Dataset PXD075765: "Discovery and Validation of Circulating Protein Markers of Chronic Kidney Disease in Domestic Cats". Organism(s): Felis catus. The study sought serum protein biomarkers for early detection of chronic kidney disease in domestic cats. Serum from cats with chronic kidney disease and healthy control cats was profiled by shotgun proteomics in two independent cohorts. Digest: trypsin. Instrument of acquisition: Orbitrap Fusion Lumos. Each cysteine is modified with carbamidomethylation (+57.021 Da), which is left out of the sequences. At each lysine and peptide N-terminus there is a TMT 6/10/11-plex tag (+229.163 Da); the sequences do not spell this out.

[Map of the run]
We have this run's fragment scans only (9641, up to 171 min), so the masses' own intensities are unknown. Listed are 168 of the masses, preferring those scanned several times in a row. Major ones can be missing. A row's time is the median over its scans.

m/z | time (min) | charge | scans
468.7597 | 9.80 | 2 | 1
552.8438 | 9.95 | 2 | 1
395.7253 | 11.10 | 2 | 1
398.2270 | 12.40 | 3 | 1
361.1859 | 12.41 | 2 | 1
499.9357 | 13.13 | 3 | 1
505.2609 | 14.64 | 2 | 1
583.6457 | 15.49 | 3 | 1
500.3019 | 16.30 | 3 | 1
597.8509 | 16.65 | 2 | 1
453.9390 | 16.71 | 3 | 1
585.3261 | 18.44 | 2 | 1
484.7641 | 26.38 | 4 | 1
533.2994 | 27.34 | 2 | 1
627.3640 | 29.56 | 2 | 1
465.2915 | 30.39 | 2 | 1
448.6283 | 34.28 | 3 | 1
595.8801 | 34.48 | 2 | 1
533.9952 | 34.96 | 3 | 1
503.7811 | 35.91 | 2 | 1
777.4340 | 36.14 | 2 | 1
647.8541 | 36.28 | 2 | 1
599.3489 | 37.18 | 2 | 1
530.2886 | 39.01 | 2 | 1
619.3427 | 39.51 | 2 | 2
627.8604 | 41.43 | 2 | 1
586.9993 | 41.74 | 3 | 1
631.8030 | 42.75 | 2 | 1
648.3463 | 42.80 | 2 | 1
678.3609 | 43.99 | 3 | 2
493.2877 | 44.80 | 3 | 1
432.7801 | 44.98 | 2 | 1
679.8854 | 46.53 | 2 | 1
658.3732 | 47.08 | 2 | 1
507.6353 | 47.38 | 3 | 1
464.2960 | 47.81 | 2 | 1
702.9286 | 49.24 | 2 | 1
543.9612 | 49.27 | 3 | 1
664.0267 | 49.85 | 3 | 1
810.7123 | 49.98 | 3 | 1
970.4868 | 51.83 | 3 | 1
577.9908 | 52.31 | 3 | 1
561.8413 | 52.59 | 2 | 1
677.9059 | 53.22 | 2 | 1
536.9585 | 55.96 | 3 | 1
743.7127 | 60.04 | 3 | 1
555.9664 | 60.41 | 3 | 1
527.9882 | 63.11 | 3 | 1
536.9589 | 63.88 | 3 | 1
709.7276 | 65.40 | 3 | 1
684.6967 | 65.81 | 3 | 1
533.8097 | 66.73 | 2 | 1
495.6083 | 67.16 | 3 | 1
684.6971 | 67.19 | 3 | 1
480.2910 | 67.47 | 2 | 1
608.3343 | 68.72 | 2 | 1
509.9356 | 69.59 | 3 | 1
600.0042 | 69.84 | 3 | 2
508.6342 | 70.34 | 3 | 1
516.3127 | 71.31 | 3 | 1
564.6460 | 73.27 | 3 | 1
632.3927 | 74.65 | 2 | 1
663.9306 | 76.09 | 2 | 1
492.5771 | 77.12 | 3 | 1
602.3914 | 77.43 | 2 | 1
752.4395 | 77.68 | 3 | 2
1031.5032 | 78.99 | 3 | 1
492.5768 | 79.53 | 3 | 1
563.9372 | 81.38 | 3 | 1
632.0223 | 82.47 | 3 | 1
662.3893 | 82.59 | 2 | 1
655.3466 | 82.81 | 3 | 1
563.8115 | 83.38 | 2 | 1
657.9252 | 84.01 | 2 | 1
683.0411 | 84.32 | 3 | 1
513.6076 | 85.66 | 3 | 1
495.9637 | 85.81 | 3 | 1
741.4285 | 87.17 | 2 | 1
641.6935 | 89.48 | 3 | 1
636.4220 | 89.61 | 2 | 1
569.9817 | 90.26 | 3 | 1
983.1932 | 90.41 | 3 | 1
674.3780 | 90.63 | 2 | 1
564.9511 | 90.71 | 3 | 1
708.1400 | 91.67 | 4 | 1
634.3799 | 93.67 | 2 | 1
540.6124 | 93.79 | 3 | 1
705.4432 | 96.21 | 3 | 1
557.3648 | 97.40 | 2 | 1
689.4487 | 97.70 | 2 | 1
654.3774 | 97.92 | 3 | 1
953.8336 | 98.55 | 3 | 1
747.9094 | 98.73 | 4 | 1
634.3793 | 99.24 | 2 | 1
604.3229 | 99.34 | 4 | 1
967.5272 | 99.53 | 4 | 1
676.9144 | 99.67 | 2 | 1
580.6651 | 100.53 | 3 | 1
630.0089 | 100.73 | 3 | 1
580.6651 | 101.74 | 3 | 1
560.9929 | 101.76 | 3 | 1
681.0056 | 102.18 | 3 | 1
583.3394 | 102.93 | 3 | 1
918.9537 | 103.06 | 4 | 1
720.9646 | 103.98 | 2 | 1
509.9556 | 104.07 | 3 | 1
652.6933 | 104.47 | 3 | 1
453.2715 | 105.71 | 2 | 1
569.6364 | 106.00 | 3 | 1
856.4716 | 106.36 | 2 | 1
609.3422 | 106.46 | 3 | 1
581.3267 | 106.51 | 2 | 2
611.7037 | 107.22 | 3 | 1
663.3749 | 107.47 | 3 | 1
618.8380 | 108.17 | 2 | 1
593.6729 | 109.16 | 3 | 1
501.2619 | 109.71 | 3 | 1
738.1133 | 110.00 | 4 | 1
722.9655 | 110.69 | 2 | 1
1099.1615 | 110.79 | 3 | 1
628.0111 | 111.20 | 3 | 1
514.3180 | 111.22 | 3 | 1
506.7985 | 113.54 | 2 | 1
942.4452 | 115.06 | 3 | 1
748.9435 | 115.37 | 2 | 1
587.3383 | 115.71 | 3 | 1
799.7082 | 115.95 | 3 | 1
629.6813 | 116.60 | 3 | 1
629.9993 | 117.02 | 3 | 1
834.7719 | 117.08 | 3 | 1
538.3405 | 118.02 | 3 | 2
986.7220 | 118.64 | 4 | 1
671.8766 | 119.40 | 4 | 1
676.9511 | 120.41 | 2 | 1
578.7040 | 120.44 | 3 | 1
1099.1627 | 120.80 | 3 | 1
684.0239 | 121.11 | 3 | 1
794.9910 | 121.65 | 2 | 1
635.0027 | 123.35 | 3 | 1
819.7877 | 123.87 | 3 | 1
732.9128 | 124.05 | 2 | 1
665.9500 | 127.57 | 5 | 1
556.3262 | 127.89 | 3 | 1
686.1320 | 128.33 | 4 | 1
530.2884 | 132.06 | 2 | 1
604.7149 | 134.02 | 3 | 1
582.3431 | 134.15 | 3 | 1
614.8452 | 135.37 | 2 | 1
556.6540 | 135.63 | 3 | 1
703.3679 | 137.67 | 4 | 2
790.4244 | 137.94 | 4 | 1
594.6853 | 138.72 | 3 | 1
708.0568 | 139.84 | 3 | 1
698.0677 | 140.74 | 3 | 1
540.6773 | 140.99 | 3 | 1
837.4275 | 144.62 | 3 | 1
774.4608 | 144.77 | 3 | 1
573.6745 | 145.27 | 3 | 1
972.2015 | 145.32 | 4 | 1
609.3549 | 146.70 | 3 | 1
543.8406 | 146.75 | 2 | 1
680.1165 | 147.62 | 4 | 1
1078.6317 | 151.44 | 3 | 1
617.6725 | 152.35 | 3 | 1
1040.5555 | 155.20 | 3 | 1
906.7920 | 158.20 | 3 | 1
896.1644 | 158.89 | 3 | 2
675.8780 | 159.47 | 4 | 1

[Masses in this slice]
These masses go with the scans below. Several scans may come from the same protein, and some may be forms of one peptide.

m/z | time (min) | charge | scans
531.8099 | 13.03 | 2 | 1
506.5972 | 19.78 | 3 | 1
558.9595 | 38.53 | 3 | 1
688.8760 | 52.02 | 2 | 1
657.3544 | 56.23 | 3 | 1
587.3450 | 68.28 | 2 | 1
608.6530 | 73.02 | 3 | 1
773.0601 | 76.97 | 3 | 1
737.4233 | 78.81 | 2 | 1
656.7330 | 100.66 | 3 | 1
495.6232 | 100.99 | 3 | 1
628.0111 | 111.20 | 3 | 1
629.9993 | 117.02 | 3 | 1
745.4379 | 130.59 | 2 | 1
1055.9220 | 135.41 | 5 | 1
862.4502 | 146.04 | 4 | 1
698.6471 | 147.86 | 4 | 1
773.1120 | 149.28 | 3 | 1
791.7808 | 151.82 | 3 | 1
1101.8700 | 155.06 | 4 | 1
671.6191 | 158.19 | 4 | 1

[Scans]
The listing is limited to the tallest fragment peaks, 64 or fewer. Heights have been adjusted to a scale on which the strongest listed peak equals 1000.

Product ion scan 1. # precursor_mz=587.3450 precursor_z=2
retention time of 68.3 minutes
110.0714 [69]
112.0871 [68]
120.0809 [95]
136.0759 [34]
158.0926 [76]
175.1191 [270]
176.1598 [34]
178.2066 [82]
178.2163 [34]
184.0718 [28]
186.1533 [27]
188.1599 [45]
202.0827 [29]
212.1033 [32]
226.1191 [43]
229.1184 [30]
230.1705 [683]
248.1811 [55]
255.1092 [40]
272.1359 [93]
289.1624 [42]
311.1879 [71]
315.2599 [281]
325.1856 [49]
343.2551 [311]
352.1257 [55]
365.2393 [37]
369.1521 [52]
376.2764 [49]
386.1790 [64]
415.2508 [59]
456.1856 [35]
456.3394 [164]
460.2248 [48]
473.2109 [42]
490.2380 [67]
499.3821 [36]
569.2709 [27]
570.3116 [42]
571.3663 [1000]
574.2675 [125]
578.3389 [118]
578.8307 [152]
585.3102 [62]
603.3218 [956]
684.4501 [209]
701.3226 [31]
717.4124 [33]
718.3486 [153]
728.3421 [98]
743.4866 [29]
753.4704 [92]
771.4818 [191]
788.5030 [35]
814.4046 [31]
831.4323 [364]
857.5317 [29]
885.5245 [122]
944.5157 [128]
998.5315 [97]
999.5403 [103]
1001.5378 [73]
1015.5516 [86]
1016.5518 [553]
Marked peaks: [(175.12, "y1"), (289.16, "y2"), (490.24, "y4"), (603.32, "y5"), (718.35, "y6"), (831.43, "y7"), (343.26, "b1"), (456.34, "b2"), (571.37, "b3"), (684.45, "b4"), (771.48, "b5"), (885.52, "b6"), (158.09, "y1-NH3"), (272.14, "y2-NH3"), (386.18, "y3-NH3"), (473.21, "y4-NH3"), (585.31, "y5-H2O"), (701.32, "y6-NH3"), (814.40, "y7-NH3"), (753.47, "b5-H2O"), (315.26, "a1"), (743.49, "a5"), (857.53, "a6"), (578.34, "parent-H2O²⁺"), (578.83, "parent-NH3²⁺"), (184.07, "int. SN-H2O"), (202.08, "int. SN"), (229.12, "int. LD"), (112.09, "R-NH3 immonium"), (230.17, "whole tag")]
Potential peptides:
1) ILDLSNNR, confident, 99%

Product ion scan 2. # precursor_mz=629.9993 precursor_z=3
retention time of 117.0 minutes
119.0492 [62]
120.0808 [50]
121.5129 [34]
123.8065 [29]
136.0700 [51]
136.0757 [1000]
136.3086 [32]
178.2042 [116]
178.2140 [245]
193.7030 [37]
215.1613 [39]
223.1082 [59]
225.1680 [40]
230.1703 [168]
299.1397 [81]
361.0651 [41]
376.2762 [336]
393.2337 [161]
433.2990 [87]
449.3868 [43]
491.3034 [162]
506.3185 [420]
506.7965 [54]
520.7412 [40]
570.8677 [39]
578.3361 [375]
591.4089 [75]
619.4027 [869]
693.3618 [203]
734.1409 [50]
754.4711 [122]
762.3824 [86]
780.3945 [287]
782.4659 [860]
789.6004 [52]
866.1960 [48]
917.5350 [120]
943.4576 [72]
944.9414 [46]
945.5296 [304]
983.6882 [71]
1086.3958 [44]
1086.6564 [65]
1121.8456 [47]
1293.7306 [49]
Marked peaks: [(376.28, "y1"), (491.30, "y2"), (578.34, "y3"), (693.36, "y4"), (780.39, "y5"), (943.46, "y6"), (393.23, "b1"), (506.32, "b2"), (619.40, "b3"), (782.47, "b4"), (945.53, "b5"), (762.38, "y5-H2O"), (591.41, "a3"), (754.47, "a4"), (917.54, "a5"), (136.08, "Y immonium"), (230.17, "whole tag")]
Potential peptides:
1) YLLYYYSDSDK, confident, 99%

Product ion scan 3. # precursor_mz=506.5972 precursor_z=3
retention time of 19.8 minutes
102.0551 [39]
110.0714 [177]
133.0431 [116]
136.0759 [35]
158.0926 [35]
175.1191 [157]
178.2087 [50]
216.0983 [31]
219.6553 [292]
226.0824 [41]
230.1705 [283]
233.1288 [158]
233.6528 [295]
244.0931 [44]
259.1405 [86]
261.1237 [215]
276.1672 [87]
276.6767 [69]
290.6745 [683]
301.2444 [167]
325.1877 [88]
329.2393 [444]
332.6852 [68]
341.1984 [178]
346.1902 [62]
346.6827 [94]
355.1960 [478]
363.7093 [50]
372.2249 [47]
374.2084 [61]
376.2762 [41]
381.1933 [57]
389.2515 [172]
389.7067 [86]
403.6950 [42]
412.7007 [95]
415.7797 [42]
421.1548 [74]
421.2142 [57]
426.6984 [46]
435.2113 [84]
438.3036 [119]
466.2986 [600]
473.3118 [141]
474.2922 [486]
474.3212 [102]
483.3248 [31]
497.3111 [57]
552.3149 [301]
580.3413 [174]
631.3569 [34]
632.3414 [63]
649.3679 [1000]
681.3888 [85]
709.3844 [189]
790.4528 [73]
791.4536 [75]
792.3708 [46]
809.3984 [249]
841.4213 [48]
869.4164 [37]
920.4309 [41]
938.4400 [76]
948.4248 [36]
Marked peaks: [(175.12, "y1"), (276.17, "y2"), (389.25, "y3"), (552.31, "y4"), (649.37, "y5"), (325.19, "y5²⁺"), (809.40, "y6"), (938.44, "y7"), (329.24, "b1"), (466.30, "b2"), (233.65, "b2²⁺"), (580.34, "b3"), (290.67, "b3²⁺"), (709.38, "b4"), (355.20, "b4²⁺"), (869.42, "b5"), (435.21, "b5²⁺"), (158.09, "y1-NH3"), (259.14, "y2-NH3"), (372.22, "y3-NH3"), (631.36, "y5-H2O"), (632.34, "y5-NH3"), (792.37, "y6-NH3"), (920.43, "y7-H2O"), (346.19, "b4-H2O²⁺"), (346.68, "b4-NH3²⁺"), (426.70, "b5-NH3²⁺"), (301.24, "a1"), (438.30, "a2"), (681.39, "a4"), (841.42, "a5"), (216.10, "int. NE-CO"), (226.08, "int. NE-H2O"), (233.13, "int. PY-CO"), (244.09, "int. NE"), (261.12, "int. PY"), (374.21, "int. PYI"), (421.15, "int. CPY"), (102.06, "E immonium"), (110.07, "H immonium"), (133.04, "C(cam) immonium"), (136.08, "Y immonium"), (230.17, "whole tag")]
Potential peptides:
1) VHNECPYITR, confident, 99%

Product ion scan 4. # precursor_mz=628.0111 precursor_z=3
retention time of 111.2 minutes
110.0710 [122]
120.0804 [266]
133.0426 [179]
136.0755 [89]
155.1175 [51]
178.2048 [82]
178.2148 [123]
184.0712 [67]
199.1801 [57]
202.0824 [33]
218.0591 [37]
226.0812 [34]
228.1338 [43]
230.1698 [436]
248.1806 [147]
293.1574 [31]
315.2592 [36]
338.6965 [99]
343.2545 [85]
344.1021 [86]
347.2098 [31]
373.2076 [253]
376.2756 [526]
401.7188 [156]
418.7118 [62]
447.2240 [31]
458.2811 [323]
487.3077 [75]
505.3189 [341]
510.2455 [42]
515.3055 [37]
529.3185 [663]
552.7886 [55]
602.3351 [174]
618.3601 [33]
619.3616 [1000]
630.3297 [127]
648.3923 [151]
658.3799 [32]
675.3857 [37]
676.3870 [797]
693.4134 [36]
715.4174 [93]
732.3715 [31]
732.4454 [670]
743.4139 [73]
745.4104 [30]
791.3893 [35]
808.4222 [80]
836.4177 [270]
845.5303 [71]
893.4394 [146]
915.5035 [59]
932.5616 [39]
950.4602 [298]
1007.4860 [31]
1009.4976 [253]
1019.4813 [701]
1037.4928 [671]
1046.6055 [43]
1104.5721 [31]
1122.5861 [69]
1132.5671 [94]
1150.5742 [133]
Marked peaks: [(376.28, "y1"), (505.32, "y2"), (619.36, "y3"), (732.45, "y4"), (845.53, "y5"), (932.56, "y6"), (1046.61, "y8"), (343.25, "b1"), (458.28, "b2"), (529.32, "b3"), (676.39, "b4"), (836.42, "b5"), (893.44, "b6"), (950.46, "b7"), (1037.49, "b8"), (1150.57, "b9"), (487.31, "y2-H2O"), (602.34, "y3-NH3"), (715.42, "y4-NH3"), (658.38, "b4-H2O"), (1019.48, "b8-H2O"), (1132.57, "b9-H2O"), (315.26, "a1"), (648.39, "a4"), (808.42, "a5"), (1009.50, "a8"), (1122.59, "a9"), (184.07, "int. GGS-H2O"), (202.08, "int. GGS"), (218.06, "int. CG"), (228.13, "int. IN"), (120.08, "F immonium"), (133.04, "C(cam) immonium"), (230.17, "whole tag")]
Potential peptides:
1) IDAFCGGSIINEK, confident, 99%

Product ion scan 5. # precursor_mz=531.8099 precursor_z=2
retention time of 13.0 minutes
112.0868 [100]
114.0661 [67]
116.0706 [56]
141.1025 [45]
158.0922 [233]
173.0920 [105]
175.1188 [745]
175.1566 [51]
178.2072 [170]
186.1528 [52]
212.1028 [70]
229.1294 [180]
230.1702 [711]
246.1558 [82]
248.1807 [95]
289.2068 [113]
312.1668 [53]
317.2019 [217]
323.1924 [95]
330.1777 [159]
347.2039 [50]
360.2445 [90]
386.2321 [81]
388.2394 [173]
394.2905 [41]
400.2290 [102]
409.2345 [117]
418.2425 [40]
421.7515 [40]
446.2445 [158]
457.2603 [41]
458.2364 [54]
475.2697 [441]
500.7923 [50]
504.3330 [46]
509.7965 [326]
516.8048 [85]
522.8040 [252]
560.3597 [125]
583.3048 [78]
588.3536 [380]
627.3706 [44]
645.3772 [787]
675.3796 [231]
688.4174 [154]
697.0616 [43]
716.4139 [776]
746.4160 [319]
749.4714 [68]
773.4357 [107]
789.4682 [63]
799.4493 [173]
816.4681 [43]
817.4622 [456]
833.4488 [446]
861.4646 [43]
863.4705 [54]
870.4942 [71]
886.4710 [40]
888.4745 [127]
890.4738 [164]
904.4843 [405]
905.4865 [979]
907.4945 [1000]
Marked peaks: [(175.12, "y1"), (246.16, "y2"), (347.20, "y3"), (418.24, "y4"), (675.38, "y7"), (746.42, "y8"), (317.20, "b1"), (388.24, "b2"), (475.27, "b3"), (588.35, "b4"), (645.38, "b5"), (716.41, "b6"), (817.46, "b7"), (158.09, "y1-NH3"), (229.13, "y2-NH3"), (330.18, "y3-NH3"), (400.23, "y4-H2O"), (458.24, "y5-NH3"), (457.26, "b3-H2O"), (627.37, "b5-H2O"), (799.45, "b7-H2O"), (870.49, "b8-H2O"), (289.21, "a1"), (360.24, "a2"), (560.36, "a4"), (688.42, "a6"), (789.47, "a7"), (522.80, "parent-H2O²⁺"), (173.09, "int. AT"), (112.09, "R-NH3 immonium"), (230.17, "whole tag")]
Potential peptides:
1) SASLGATAR, confident, 99%

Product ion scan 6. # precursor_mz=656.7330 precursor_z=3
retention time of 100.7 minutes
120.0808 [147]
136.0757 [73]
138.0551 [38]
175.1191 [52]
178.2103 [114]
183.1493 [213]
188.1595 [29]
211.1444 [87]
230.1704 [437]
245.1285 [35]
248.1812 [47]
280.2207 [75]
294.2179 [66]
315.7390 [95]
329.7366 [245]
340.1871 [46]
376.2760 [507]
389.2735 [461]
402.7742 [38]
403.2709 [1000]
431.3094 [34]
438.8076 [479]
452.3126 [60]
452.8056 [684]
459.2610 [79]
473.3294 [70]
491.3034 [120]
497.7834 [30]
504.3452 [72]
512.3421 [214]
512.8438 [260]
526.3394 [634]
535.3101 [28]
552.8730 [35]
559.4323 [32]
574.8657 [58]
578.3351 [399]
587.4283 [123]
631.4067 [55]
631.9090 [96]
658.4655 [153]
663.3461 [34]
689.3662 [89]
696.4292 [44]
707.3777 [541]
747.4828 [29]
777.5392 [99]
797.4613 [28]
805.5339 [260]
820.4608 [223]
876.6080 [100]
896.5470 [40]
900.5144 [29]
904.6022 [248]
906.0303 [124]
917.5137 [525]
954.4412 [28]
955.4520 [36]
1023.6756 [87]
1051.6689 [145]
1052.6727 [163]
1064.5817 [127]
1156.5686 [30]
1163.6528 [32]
Marked peaks: [(376.28, "y1"), (491.30, "y2"), (578.34, "y3"), (707.38, "y4"), (820.46, "y5"), (917.51, "y6"), (459.26, "y6²⁺"), (1064.58, "y7"), (1163.65, "y8"), (587.43, "b1"), (294.22, "b1²⁺"), (658.47, "b2"), (329.74, "b2²⁺"), (805.53, "b3"), (403.27, "b3²⁺"), (904.60, "b4"), (452.81, "b4²⁺"), (1051.67, "b5"), (526.34, "b5²⁺"), (574.87, "b6²⁺"), (631.41, "b7²⁺"), (689.37, "y4-H2O"), (559.43, "a1"), (777.54, "a3"), (876.61, "a4"), (1023.68, "a5"), (183.15, "int. PI-CO"), (211.14, "int. PI"), (245.13, "int. FP"), (340.19, "int. PIE"), (120.08, "F immonium"), (230.17, "whole tag"), (1052.67, "b5 M+1")]
Potential peptides:
1) KAFVFPIESDK, confident, 99%

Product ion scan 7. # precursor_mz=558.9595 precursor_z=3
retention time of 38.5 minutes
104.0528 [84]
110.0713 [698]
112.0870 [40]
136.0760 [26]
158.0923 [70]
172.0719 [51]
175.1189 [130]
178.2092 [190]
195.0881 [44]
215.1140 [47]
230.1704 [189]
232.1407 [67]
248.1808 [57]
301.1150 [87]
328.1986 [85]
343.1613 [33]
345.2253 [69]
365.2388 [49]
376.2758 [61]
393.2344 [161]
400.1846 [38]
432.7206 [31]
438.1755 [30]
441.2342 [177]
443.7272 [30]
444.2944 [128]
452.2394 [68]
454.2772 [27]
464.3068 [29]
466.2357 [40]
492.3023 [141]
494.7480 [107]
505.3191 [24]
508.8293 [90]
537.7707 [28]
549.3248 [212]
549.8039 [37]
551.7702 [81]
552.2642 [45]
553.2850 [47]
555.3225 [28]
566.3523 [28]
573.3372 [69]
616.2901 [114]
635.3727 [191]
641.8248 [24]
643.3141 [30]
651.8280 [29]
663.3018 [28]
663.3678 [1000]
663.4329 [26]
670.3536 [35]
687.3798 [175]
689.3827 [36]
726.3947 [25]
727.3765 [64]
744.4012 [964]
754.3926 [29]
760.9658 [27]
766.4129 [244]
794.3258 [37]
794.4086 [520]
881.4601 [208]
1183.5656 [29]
Marked peaks: [(175.12, "y1"), (232.14, "y2"), (345.23, "y3"), (444.29, "y4"), (573.34, "y5"), (687.38, "y6"), (744.40, "y7"), (881.46, "y8"), (441.23, "y8²⁺"), (1183.57, "y11"), (641.82, "y12²⁺"), (393.23, "b1"), (492.30, "b2"), (549.32, "b3"), (663.37, "b4"), (794.41, "b5"), (466.24, "b6²⁺"), (494.75, "b7²⁺"), (551.77, "b8²⁺"), (616.29, "b9²⁺"), (158.09, "y1-NH3"), (215.11, "y2-NH3"), (328.20, "y3-NH3"), (555.32, "y5-H2O"), (670.35, "y6-NH3"), (726.39, "y7-H2O"), (727.38, "y7-NH3"), (432.72, "y8-NH3²⁺"), (365.24, "a1"), (464.31, "a2"), (635.37, "a4"), (766.41, "a5"), (553.29, "parent-NH3³⁺"), (172.07, "int. GN"), (195.09, "int. HG"), (301.12, "int. GNE"), (343.16, "int. NEV"), (400.18, "int. GNEV"), (438.18, "int. HGNE"), (104.05, "M immonium"), (110.07, "H immonium"), (112.09, "R-NH3 immonium"), (136.08, "Y immonium"), (230.17, "whole tag")]
Potential peptides:
1) YVGNMHGNEVLGR, confident, 99%

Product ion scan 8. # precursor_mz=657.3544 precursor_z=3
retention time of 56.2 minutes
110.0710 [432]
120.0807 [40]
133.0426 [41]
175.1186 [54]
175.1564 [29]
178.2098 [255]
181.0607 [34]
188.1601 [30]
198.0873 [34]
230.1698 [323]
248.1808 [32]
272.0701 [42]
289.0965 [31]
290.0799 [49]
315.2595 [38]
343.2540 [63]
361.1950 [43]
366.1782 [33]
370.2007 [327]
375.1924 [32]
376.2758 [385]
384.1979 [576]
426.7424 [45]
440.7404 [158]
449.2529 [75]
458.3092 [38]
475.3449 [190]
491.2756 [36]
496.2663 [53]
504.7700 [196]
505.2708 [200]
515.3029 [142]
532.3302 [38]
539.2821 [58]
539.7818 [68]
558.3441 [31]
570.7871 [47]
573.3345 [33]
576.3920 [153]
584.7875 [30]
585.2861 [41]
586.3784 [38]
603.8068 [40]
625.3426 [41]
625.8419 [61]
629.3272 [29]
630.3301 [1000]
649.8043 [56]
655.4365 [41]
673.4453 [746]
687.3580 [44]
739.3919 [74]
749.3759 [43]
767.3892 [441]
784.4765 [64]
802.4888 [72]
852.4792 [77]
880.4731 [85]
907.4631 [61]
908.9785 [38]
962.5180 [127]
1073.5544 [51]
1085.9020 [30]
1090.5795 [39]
Marked peaks: [(376.28, "y1"), (475.34, "y2"), (576.39, "y3"), (673.45, "y4"), (802.49, "y5"), (962.52, "y6"), (1090.58, "y7"), (343.25, "b1"), (515.30, "b3"), (630.33, "b4"), (767.39, "b5"), (384.20, "b5²⁺"), (880.47, "b6"), (440.74, "b6²⁺"), (504.77, "b7²⁺"), (584.79, "b8²⁺"), (655.44, "y4-H2O"), (784.48, "y5-H2O"), (1073.55, "y7-NH3"), (749.38, "b5-H2O"), (375.19, "b5-H2O²⁺"), (315.26, "a1"), (739.39, "a5"), (852.48, "a6"), (272.07, "int. CE-H2O"), (289.10, "int. QC"), (290.08, "int. CE"), (366.18, "int. DHL"), (110.07, "H immonium"), (133.04, "C(cam) immonium"), (230.17, "whole tag"), (505.27, "b7²⁺ M+1"), (585.29, "b8²⁺ M+1")]
Potential peptides:
1) LGDDHLQCEPTVK, confident, 99%

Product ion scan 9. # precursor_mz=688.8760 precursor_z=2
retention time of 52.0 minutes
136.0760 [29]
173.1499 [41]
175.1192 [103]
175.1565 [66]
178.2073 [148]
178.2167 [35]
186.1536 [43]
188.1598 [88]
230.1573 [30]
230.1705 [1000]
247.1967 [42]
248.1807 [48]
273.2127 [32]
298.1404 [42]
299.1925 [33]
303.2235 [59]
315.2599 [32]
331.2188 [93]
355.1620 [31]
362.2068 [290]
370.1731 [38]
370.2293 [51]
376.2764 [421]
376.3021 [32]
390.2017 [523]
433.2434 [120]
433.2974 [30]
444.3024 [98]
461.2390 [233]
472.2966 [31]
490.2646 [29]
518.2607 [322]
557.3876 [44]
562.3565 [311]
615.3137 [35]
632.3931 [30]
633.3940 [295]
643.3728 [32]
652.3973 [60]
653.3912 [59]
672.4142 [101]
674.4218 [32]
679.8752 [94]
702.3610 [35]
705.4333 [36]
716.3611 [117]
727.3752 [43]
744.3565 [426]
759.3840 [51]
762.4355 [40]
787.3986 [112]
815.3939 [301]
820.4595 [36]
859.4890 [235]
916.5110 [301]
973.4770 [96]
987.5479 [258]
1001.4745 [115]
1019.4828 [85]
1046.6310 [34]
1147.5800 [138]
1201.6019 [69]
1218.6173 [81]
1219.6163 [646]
Marked peaks: [(376.28, "y1"), (562.36, "y2"), (633.39, "y3"), (762.44, "y4"), (859.49, "y5"), (916.51, "y6"), (987.55, "y7"), (390.20, "b1"), (461.24, "b2"), (518.26, "b3"), (615.31, "b4"), (744.36, "b5"), (815.39, "b6"), (1001.47, "b7"), (362.21, "a1"), (433.24, "a2"), (490.26, "a3"), (716.36, "a5"), (787.40, "a6"), (973.48, "a7"), (679.88, "parent-H2O²⁺"), (298.14, "int. PEA"), (355.16, "int. AGPE"), (230.17, "whole tag")]
Potential peptides:
1) CAGPEAWK, confident, 99%

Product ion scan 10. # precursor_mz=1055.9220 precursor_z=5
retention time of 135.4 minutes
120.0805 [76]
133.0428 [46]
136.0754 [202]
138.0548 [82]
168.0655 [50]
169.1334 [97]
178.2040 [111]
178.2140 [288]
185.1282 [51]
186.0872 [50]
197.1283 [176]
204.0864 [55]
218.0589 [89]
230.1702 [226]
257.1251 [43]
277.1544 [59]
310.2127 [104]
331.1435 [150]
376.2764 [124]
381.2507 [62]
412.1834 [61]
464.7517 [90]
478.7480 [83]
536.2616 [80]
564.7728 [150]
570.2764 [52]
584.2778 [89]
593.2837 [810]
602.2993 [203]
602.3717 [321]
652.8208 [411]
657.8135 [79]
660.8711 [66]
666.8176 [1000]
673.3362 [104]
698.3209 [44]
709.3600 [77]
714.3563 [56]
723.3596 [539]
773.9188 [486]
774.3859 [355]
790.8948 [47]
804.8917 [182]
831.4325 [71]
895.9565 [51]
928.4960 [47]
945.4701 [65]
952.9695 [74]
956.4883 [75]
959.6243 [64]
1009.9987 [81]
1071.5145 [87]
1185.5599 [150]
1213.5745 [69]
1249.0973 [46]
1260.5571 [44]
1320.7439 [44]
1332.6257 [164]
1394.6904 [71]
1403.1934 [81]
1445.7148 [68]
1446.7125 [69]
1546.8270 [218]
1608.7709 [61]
Marked peaks: nothing assigned
Potential peptides: unassigned

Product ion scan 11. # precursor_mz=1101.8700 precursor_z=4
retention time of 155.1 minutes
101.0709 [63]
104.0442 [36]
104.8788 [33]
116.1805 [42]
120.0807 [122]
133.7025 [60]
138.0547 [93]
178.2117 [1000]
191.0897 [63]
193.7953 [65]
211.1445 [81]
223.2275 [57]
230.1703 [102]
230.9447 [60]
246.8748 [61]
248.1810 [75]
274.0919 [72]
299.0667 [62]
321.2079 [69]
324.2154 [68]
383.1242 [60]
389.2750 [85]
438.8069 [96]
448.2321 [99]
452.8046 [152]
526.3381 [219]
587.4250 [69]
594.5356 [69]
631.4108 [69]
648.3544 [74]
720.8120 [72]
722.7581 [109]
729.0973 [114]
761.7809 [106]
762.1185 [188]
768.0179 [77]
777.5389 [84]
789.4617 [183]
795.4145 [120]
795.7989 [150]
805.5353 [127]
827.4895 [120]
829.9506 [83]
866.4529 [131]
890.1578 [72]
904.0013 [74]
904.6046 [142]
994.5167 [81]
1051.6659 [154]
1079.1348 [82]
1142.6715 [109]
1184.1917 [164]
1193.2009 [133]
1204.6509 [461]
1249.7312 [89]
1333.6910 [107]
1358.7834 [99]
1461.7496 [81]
Marked peaks: [(448.23, "y3"), (648.35, "y5"), (795.41, "y6"), (866.45, "y7"), (994.52, "y8"), (1204.65, "y10"), (1333.69, "y11"), (1461.75, "y12"), (587.43, "b1"), (805.54, "b3"), (904.60, "b4"), (452.80, "b4²⁺"), (1051.67, "b5"), (526.34, "b5²⁺"), (631.41, "b7²⁺"), (761.78, "b14³⁺"), (1184.19, "b15-NH3²⁺"), (777.54, "a3"), (101.07, "Q immonium"), (120.08, "F immonium"), (230.17, "whole tag"), (762.12, "b14³⁺ M+1")]
Potential peptides:
1) KAFVFPIESDKSFVTLFAQVQEPLQAFTVCLR via the M+1 peak, fairly confident, 90%

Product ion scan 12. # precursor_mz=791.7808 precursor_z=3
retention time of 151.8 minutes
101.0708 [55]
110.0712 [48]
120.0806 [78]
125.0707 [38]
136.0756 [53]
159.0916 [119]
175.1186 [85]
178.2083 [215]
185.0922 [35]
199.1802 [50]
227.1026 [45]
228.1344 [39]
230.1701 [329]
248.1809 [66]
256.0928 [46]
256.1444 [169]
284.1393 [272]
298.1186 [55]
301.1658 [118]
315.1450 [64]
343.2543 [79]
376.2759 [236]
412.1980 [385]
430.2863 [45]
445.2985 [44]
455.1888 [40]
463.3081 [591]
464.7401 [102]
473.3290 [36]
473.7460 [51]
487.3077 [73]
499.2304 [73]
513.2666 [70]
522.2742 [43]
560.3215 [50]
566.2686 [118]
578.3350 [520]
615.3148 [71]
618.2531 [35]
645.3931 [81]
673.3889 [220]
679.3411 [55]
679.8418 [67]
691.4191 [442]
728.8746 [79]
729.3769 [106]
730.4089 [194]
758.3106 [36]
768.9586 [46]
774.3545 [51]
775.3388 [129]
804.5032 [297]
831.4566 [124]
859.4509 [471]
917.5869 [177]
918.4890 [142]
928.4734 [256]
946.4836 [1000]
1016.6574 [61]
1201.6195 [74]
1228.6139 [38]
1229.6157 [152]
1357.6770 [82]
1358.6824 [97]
Marked peaks: [(376.28, "y1"), (463.31, "y2"), (578.34, "y3"), (691.42, "y4"), (804.50, "y5"), (917.59, "y6"), (1016.66, "y7"), (343.25, "b1"), (430.29, "b2"), (487.31, "b3"), (673.39, "b4"), (730.41, "b5"), (859.45, "b6"), (946.48, "b7"), (1229.62, "b9"), (1357.68, "b10"), (445.30, "y2-H2O"), (560.32, "y3-H2O"), (928.47, "b7-H2O"), (645.39, "a4"), (831.46, "a6"), (918.49, "a7"), (1201.62, "a9"), (185.09, "int. SP"), (228.13, "int. QV"), (256.14, "int. PW-CO"), (284.14, "int. PW"), (315.15, "int. WQ"), (412.20, "int. PWQ"), (499.23, "int. SPWQ"), (101.07, "Q immonium"), (159.09, "W immonium"), (230.17, "whole tag"), (1358.68, "b10 M+1")]
Potential peptides:
1) LSGWGESPWQVILLDSK, confident, 99%

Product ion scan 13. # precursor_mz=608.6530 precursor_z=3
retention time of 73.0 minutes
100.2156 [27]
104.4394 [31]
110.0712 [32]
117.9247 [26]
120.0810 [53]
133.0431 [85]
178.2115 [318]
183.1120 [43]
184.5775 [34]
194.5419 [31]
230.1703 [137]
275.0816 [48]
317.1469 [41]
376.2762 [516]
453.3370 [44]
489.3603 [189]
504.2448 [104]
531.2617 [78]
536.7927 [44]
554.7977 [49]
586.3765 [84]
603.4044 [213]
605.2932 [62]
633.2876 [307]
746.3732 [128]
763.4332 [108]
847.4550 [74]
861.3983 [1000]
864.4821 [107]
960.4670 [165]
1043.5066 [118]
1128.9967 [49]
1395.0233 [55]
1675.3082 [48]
Marked peaks: [(376.28, "y1"), (489.36, "y2"), (603.40, "y3"), (763.43, "y4"), (864.48, "y5"), (504.24, "b2"), (633.29, "b3"), (746.37, "b4"), (861.40, "b5"), (960.47, "b6"), (586.38, "y3-NH3"), (847.46, "y5-NH3"), (1043.51, "b7-H2O"), (605.29, "a3"), (275.08, "int. CN"), (133.04, "C(cam) immonium"), (230.17, "whole tag")]
Potential peptides:
1) NCELDVTCNIK, confident, 99%

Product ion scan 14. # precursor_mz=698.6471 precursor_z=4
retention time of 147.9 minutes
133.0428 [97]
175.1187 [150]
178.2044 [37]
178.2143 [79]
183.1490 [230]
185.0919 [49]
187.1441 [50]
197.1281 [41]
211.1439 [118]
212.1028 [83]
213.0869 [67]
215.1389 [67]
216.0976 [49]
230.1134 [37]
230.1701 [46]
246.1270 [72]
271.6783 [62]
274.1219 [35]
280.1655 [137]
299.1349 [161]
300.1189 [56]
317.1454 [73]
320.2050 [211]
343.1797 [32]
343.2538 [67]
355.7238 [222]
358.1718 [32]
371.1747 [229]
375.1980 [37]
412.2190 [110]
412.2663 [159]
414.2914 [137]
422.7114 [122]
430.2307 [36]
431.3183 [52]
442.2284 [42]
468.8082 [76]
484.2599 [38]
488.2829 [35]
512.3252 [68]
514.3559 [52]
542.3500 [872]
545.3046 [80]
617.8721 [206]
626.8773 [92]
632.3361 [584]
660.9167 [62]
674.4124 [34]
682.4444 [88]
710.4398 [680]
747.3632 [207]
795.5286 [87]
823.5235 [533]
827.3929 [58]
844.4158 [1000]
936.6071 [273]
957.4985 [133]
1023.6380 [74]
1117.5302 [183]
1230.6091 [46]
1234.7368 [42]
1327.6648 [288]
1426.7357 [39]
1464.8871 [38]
Marked peaks: [(175.12, "y1"), (375.20, "y3"), (488.28, "y4"), (545.30, "y5"), (632.34, "y6"), (747.36, "y7"), (844.42, "y8"), (422.71, "y8²⁺"), (957.50, "y9"), (1117.53, "y10"), (1230.61, "y11"), (1327.66, "y12"), (1426.74, "y13"), (343.25, "b1"), (414.29, "b2"), (542.35, "b3"), (710.44, "b5"), (823.52, "b6"), (936.61, "b7"), (1023.64, "b8"), (1464.89, "b12"), (358.17, "y3-NH3"), (827.39, "y8-NH3"), (1234.74, "b10-H2O"), (514.36, "a3"), (682.44, "a5"), (795.53, "a6"), (183.15, "int. PI-CO"), (185.09, "int. PD-CO"), (187.14, "int. TI-CO"), (197.13, "int. VP"), (211.14, "int. PI"), (212.10, "int. QT-H2O"), (213.09, "int. PD"), (215.14, "int. TI"), (216.10, "int. SQ"), (230.11, "int. QT"), (246.13, "int. IC-CO"), (274.12, "int. IC"), (299.13, "int. SQT-H2O"), (300.12, "int. PDS"), (317.15, "int. SQT"), (371.17, "int. PIC"), (430.23, "int. LSQT"), (484.26, "int. PICL"), (133.04, "C(cam) immonium"), (230.17, "whole tag")]
Potential peptides:
1) LAQPAILSQTIVPICLPDSGLAER, confident, 99%

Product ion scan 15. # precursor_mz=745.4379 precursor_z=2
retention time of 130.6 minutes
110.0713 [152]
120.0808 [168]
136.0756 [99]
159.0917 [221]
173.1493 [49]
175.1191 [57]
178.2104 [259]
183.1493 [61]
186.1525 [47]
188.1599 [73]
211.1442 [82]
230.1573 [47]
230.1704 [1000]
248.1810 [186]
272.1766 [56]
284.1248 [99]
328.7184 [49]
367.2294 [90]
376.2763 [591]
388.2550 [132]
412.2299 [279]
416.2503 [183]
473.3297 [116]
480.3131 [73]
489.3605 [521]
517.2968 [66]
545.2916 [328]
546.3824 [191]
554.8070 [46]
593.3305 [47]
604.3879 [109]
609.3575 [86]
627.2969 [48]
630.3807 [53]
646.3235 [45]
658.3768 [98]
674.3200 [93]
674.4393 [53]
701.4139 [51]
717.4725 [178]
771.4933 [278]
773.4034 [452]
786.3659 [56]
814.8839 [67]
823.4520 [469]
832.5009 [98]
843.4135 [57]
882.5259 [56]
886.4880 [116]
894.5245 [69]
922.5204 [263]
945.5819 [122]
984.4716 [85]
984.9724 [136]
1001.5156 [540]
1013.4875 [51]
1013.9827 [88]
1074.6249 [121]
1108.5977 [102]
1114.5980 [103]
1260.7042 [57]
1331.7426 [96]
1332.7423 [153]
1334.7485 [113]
Marked peaks: [(376.28, "y1"), (489.36, "y2"), (604.39, "y3"), (717.47, "y4"), (832.50, "y5"), (945.58, "y6"), (1074.62, "y7"), (416.25, "b1"), (545.29, "b2"), (658.38, "b3"), (773.40, "b4"), (886.49, "b5"), (1001.52, "b6"), (1114.60, "b7"), (388.26, "a1"), (517.30, "a2"), (630.38, "a3"), (159.09, "W immonium"), (230.17, "whole tag")]
Potential peptides:
1) WELDLDIK, confident, 99%

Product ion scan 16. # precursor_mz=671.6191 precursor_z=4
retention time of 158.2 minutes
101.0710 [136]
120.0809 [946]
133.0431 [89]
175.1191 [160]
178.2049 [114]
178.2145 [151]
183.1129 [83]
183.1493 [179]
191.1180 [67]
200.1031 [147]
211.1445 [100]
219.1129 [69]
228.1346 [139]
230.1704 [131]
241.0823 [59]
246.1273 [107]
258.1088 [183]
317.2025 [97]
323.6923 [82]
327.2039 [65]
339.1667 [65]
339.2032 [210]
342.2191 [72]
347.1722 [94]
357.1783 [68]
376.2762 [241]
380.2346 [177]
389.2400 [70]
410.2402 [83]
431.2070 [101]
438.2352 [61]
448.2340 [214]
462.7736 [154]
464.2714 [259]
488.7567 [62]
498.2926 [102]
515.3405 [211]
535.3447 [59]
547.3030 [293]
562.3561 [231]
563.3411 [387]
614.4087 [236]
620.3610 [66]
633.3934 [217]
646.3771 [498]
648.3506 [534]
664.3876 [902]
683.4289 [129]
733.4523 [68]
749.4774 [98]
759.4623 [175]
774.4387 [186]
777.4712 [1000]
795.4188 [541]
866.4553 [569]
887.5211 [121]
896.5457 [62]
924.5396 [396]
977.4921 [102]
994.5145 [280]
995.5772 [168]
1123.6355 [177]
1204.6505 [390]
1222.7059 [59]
Marked peaks: [(175.12, "y1"), (448.23, "y3"), (547.30, "y4"), (648.35, "y5"), (795.42, "y6"), (866.46, "y7"), (994.51, "y8"), (1204.65, "y10"), (317.20, "b1"), (464.27, "b2"), (563.34, "b3"), (664.39, "b4"), (777.47, "b5"), (924.54, "b6"), (995.58, "b7"), (1123.64, "b8"), (1222.71, "b9"), (431.21, "y3-NH3"), (977.49, "y8-NH3"), (488.76, "y8-H2O²⁺"), (646.38, "b4-H2O"), (759.46, "b5-H2O"), (535.34, "a3"), (749.48, "a5"), (896.55, "a6"), (183.15, "int. PL-CO"), (191.12, "int. FA-CO"), (200.10, "int. AQ"), (211.14, "int. PL"), (219.11, "int. FA"), (228.13, "int. QV"), (258.11, "int. QE"), (339.17, "int. VQE-H2O"), (339.20, "int. PLQ"), (347.17, "int. FAQ"), (357.18, "int. VQE"), (410.24, "int. PLQA"), (101.07, "Q immonium"), (120.08, "F immonium"), (133.04, "C(cam) immonium"), (230.17, "whole tag")]
Potential peptides:
1) SFVTLFAQVQEPLQAFTVCLR, confident, 99%

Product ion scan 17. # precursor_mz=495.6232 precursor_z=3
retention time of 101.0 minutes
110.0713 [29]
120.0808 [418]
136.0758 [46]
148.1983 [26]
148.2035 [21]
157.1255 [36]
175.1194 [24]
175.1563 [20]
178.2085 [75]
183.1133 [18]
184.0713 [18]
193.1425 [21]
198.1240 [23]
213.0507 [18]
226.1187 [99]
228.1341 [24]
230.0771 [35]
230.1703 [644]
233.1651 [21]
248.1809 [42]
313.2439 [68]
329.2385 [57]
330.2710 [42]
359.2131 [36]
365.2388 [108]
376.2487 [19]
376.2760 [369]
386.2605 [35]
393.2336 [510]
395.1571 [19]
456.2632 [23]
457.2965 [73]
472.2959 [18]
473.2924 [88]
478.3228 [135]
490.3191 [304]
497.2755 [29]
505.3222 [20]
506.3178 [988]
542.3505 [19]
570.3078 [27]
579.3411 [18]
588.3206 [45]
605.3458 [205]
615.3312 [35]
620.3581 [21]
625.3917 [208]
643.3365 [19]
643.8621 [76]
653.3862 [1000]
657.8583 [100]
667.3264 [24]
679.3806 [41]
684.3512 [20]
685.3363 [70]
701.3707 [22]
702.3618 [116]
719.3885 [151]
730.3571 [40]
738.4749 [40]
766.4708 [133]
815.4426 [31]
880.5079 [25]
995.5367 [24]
Marked peaks: [(376.28, "y1"), (490.32, "y2"), (605.35, "y3"), (719.39, "y4"), (393.23, "b1"), (506.32, "b2"), (653.39, "b3"), (766.47, "b4"), (880.51, "b5"), (995.54, "b6"), (473.29, "y2-NH3"), (588.32, "y3-NH3"), (702.36, "y4-NH3"), (815.44, "y5-NH3"), (365.24, "a1"), (478.32, "a2"), (625.39, "a3"), (738.47, "a4"), (228.13, "int. LN"), (230.08, "int. ND"), (120.08, "F immonium"), (136.08, "Y immonium"), (230.17, "whole tag")]
Potential peptides:
1) YLFLNDNK, confident, 99%

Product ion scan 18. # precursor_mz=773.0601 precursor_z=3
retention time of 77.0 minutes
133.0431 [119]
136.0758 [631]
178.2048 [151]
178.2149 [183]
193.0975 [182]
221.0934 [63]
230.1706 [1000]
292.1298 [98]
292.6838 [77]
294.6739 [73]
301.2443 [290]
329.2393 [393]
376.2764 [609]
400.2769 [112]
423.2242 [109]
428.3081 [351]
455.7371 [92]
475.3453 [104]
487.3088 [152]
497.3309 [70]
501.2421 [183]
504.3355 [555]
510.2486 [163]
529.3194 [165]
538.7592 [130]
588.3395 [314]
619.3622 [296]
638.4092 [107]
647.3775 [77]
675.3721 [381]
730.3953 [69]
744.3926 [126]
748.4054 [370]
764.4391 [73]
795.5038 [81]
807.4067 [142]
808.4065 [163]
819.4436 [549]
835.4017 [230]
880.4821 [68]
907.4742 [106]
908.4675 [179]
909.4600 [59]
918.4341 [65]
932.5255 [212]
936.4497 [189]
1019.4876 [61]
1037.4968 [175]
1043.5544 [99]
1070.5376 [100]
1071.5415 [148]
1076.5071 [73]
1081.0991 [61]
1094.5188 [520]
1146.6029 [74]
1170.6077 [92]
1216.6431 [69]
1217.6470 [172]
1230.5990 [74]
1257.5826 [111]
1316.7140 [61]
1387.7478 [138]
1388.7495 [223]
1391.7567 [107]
Marked peaks: [(376.28, "y1"), (504.34, "y2"), (619.36, "y3"), (748.41, "y4"), (819.44, "y5"), (932.53, "y6"), (329.24, "b1"), (428.31, "b2"), (588.34, "b3"), (675.37, "b4"), (835.40, "b5"), (936.45, "b6"), (1037.50, "b7"), (1094.52, "b8"), (1257.58, "b9"), (487.31, "y2-NH3"), (730.40, "y4-H2O"), (1043.55, "y7-NH3"), (918.43, "b6-H2O"), (1019.49, "b7-H2O"), (1076.51, "b8-H2O"), (301.24, "a1"), (647.38, "a4"), (807.41, "a5"), (193.10, "int. GY-CO"), (221.09, "int. GY"), (292.13, "int. YQ"), (133.04, "C(cam) immonium"), (136.08, "Y immonium"), (230.17, "whole tag")]
Potential peptides:
1) VVCSCTTGYQLAEDQK, confident, 99%

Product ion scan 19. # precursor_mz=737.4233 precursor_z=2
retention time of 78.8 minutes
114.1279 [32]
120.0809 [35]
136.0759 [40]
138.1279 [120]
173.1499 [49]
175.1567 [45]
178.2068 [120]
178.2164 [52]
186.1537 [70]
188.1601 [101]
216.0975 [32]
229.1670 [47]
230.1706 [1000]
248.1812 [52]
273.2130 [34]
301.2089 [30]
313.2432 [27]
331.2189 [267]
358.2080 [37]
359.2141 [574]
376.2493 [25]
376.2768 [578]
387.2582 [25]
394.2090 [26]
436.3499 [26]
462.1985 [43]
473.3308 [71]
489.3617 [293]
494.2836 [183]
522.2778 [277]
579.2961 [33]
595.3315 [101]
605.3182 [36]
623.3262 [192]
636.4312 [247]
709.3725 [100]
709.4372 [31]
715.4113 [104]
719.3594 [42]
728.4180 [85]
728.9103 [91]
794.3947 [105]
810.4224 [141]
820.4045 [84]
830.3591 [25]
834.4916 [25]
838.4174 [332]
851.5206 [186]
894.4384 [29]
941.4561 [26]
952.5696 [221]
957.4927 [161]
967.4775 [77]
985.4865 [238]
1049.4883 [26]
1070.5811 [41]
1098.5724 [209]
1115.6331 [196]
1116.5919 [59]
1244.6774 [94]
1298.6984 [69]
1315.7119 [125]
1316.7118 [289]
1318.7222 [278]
Marked peaks: [(376.28, "y1"), (489.36, "y2"), (636.43, "y3"), (851.52, "y5"), (952.57, "y6"), (1115.63, "y7"), (359.21, "b1"), (522.28, "b2"), (623.33, "b3"), (838.42, "b5"), (985.49, "b6"), (1098.57, "b7"), (834.49, "y5-NH3"), (605.32, "b3-H2O"), (719.36, "b4-H2O"), (820.40, "b5-H2O"), (967.48, "b6-H2O"), (331.22, "a1"), (494.28, "a2"), (595.33, "a3"), (810.42, "a5"), (957.49, "a6"), (1070.58, "a7"), (728.42, "parent-H2O²⁺"), (728.91, "parent-NH3²⁺"), (216.10, "int. TN"), (120.08, "F immonium"), (136.08, "Y immonium"), (230.17, "whole tag")]
Potential peptides:
1) EYTNTFLK, confident, 99%

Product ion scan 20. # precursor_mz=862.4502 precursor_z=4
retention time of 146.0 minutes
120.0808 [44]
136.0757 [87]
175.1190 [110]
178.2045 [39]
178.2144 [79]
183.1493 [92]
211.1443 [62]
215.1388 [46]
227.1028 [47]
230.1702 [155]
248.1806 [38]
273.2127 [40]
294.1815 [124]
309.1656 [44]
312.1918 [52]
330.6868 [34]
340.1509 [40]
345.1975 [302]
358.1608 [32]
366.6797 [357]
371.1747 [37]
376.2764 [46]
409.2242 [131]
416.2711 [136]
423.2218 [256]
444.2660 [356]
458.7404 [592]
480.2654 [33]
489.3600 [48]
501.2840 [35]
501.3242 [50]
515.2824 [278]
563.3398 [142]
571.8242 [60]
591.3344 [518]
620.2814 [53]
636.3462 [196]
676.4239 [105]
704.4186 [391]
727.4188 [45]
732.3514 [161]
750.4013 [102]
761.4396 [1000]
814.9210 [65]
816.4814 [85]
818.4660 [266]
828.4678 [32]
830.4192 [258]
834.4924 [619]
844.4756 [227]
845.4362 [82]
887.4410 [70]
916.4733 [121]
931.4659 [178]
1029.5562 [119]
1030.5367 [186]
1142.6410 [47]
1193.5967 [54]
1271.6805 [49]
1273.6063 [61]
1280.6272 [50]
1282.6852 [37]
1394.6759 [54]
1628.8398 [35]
Marked peaks: [(175.12, "y1"), (620.28, "y5"), (830.42, "y7"), (931.47, "y8"), (1030.54, "y9"), (1193.60, "y10"), (1280.63, "y11"), (1394.68, "y12"), (480.27, "b2"), (309.17, "b3²⁺"), (732.35, "b4"), (366.68, "b4²⁺"), (845.44, "b5"), (423.22, "b5²⁺"), (916.47, "b6"), (458.74, "b6²⁺"), (1029.56, "b7"), (515.28, "b7²⁺"), (1142.64, "b8"), (571.82, "b8²⁺"), (1271.68, "b9"), (636.35, "b9²⁺"), (750.40, "b11²⁺"), (1628.84, "b12"), (814.92, "b12²⁺"), (294.18, "int. PLT-H2O"), (312.19, "int. PLT"), (340.15, "int. ELD-H2O"), (358.16, "int. ELD"), (371.17, "int. PIC"), (136.08, "Y immonium"), (230.17, "whole tag")]
Potential peptides:
1) YSHDIALLELDEPLTLNSYVTPICVADR, confident, 99%

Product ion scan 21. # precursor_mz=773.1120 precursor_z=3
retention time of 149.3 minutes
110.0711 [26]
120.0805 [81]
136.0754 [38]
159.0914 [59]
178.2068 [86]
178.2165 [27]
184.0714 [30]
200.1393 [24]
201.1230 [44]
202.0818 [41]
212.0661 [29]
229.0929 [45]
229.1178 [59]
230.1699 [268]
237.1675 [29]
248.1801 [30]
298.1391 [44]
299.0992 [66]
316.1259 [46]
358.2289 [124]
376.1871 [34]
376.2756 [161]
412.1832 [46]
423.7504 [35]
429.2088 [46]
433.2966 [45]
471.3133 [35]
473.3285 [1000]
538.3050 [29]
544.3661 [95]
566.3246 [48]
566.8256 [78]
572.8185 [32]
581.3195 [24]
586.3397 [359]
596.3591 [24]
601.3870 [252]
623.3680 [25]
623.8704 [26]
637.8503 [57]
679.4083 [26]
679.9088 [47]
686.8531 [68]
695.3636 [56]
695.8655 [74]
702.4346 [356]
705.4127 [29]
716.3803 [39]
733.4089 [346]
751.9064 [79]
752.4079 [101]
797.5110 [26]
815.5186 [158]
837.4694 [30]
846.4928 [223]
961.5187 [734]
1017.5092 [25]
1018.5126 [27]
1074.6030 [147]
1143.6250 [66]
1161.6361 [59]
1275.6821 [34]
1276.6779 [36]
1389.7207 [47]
Marked peaks: [(376.28, "y1"), (473.33, "y2"), (237.17, "y2²⁺"), (544.37, "y3"), (601.39, "y4"), (702.43, "y5"), (815.52, "y6"), (358.23, "b1"), (471.31, "b2"), (586.34, "b3"), (733.41, "b4"), (846.49, "b5"), (961.52, "b6"), (1074.60, "b7"), (1161.64, "b8"), (1275.68, "b9"), (1389.72, "b10"), (797.51, "y6-H2O"), (716.38, "b4-NH3"), (1143.63, "b8-H2O"), (705.41, "a4"), (184.07, "int. SN-H2O"), (201.12, "int. LS"), (202.08, "int. SN"), (229.09, "int. NN"), (229.12, "int. LD"), (316.13, "int. SNN"), (376.19, "int. LDF"), (429.21, "int. LSNN"), (120.08, "F immonium"), (230.17, "whole tag"), (1276.68, "b9 M+1")]
Potential peptides:
1) QLDFLDLSNNLLTGAPK, confident, 99%

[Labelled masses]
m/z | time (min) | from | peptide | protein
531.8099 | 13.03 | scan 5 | SASLGATAR | Ig lambda variable (A0A291NHC3)
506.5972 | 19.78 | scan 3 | VHNECPYITR | ERLIN1
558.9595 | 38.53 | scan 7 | YVGNMHGNEVLGR | ERLIN1
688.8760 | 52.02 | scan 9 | CAGPEAWK | LRG1
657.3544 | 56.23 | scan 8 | LGDDHLQCEPTVK | PROC
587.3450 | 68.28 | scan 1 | ILDLSNNR | LRG1
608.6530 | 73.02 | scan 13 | NCELDVTCNIK | F9
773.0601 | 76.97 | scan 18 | VVCSCTTGYQLAEDQK | F9
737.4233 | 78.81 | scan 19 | EYTNTFLK | F9
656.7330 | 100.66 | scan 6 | KAFVFPIESDK | CRP
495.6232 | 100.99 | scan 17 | YLFLNDNK | LRG1
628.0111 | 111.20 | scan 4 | IDAFCGGSIINEK | F9
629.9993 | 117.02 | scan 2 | YLLYYYSDSDK | a variant or close relative of Ig lambda variable (A0A291NHC3)
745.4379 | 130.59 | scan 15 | WELDLDIK | PROC
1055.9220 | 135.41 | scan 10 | not assigned | -
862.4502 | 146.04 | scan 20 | YSHDIALLELDEPLTLNSYVTPICVADR | F9
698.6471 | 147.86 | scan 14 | LAQPAILSQTIVPICLPDSGLAER | PROC
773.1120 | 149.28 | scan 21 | QLDFLDLSNNLLTGAPK | LRG1
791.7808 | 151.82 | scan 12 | LSGWGESPWQVILLDSK | PROC
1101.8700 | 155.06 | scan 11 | KAFVFPIESDKSFVTLFAQVQEPLQAFTVCLR via the M+1 peak | CRP
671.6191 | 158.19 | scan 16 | SFVTLFAQVQEPLQAFTVCLR | CRP

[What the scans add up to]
- Scans 1, 9, 17 and 21: 4 peptides of LRRCT domain-containing protein (LRG1, A0ABI8ARC5). These scans cover residues 266-273, 314-321, 335-351 and 403-410 of its 420 residues.
- Scans 2 and 5: 2 peptides of Ig lambda variable (A0A291NHC3) or of its close relatives.
- Scans 3 and 7: 2 peptides of Peptidase M14 domain-containing protein (ERLIN1, A0ABI7YKW1). These scans cover residues 38-47 and 81-93 of its 492 residues.
- Scans 4, 13, 18, 19 and 20: 5 peptides of Coagulation factor IX (F9, Q6SA95). These scans cover residues 127-137, 153-168, 253-265 and 317-352 of its 466 residues.
- Scans 6, 11 and 16: 3 peptides of Pentraxin family member (CRP, A0ABI7XJI2). These scans cover residues 26-57 of its 223 residues.
- Scans 8, 12, 14 and 15: 4 peptides of Vitamin K-dependent protein C (PROC, A0ABI7YVW3). These scans cover residues 230-242, 278-294, 337-344 and 366-389 of its 518 residues.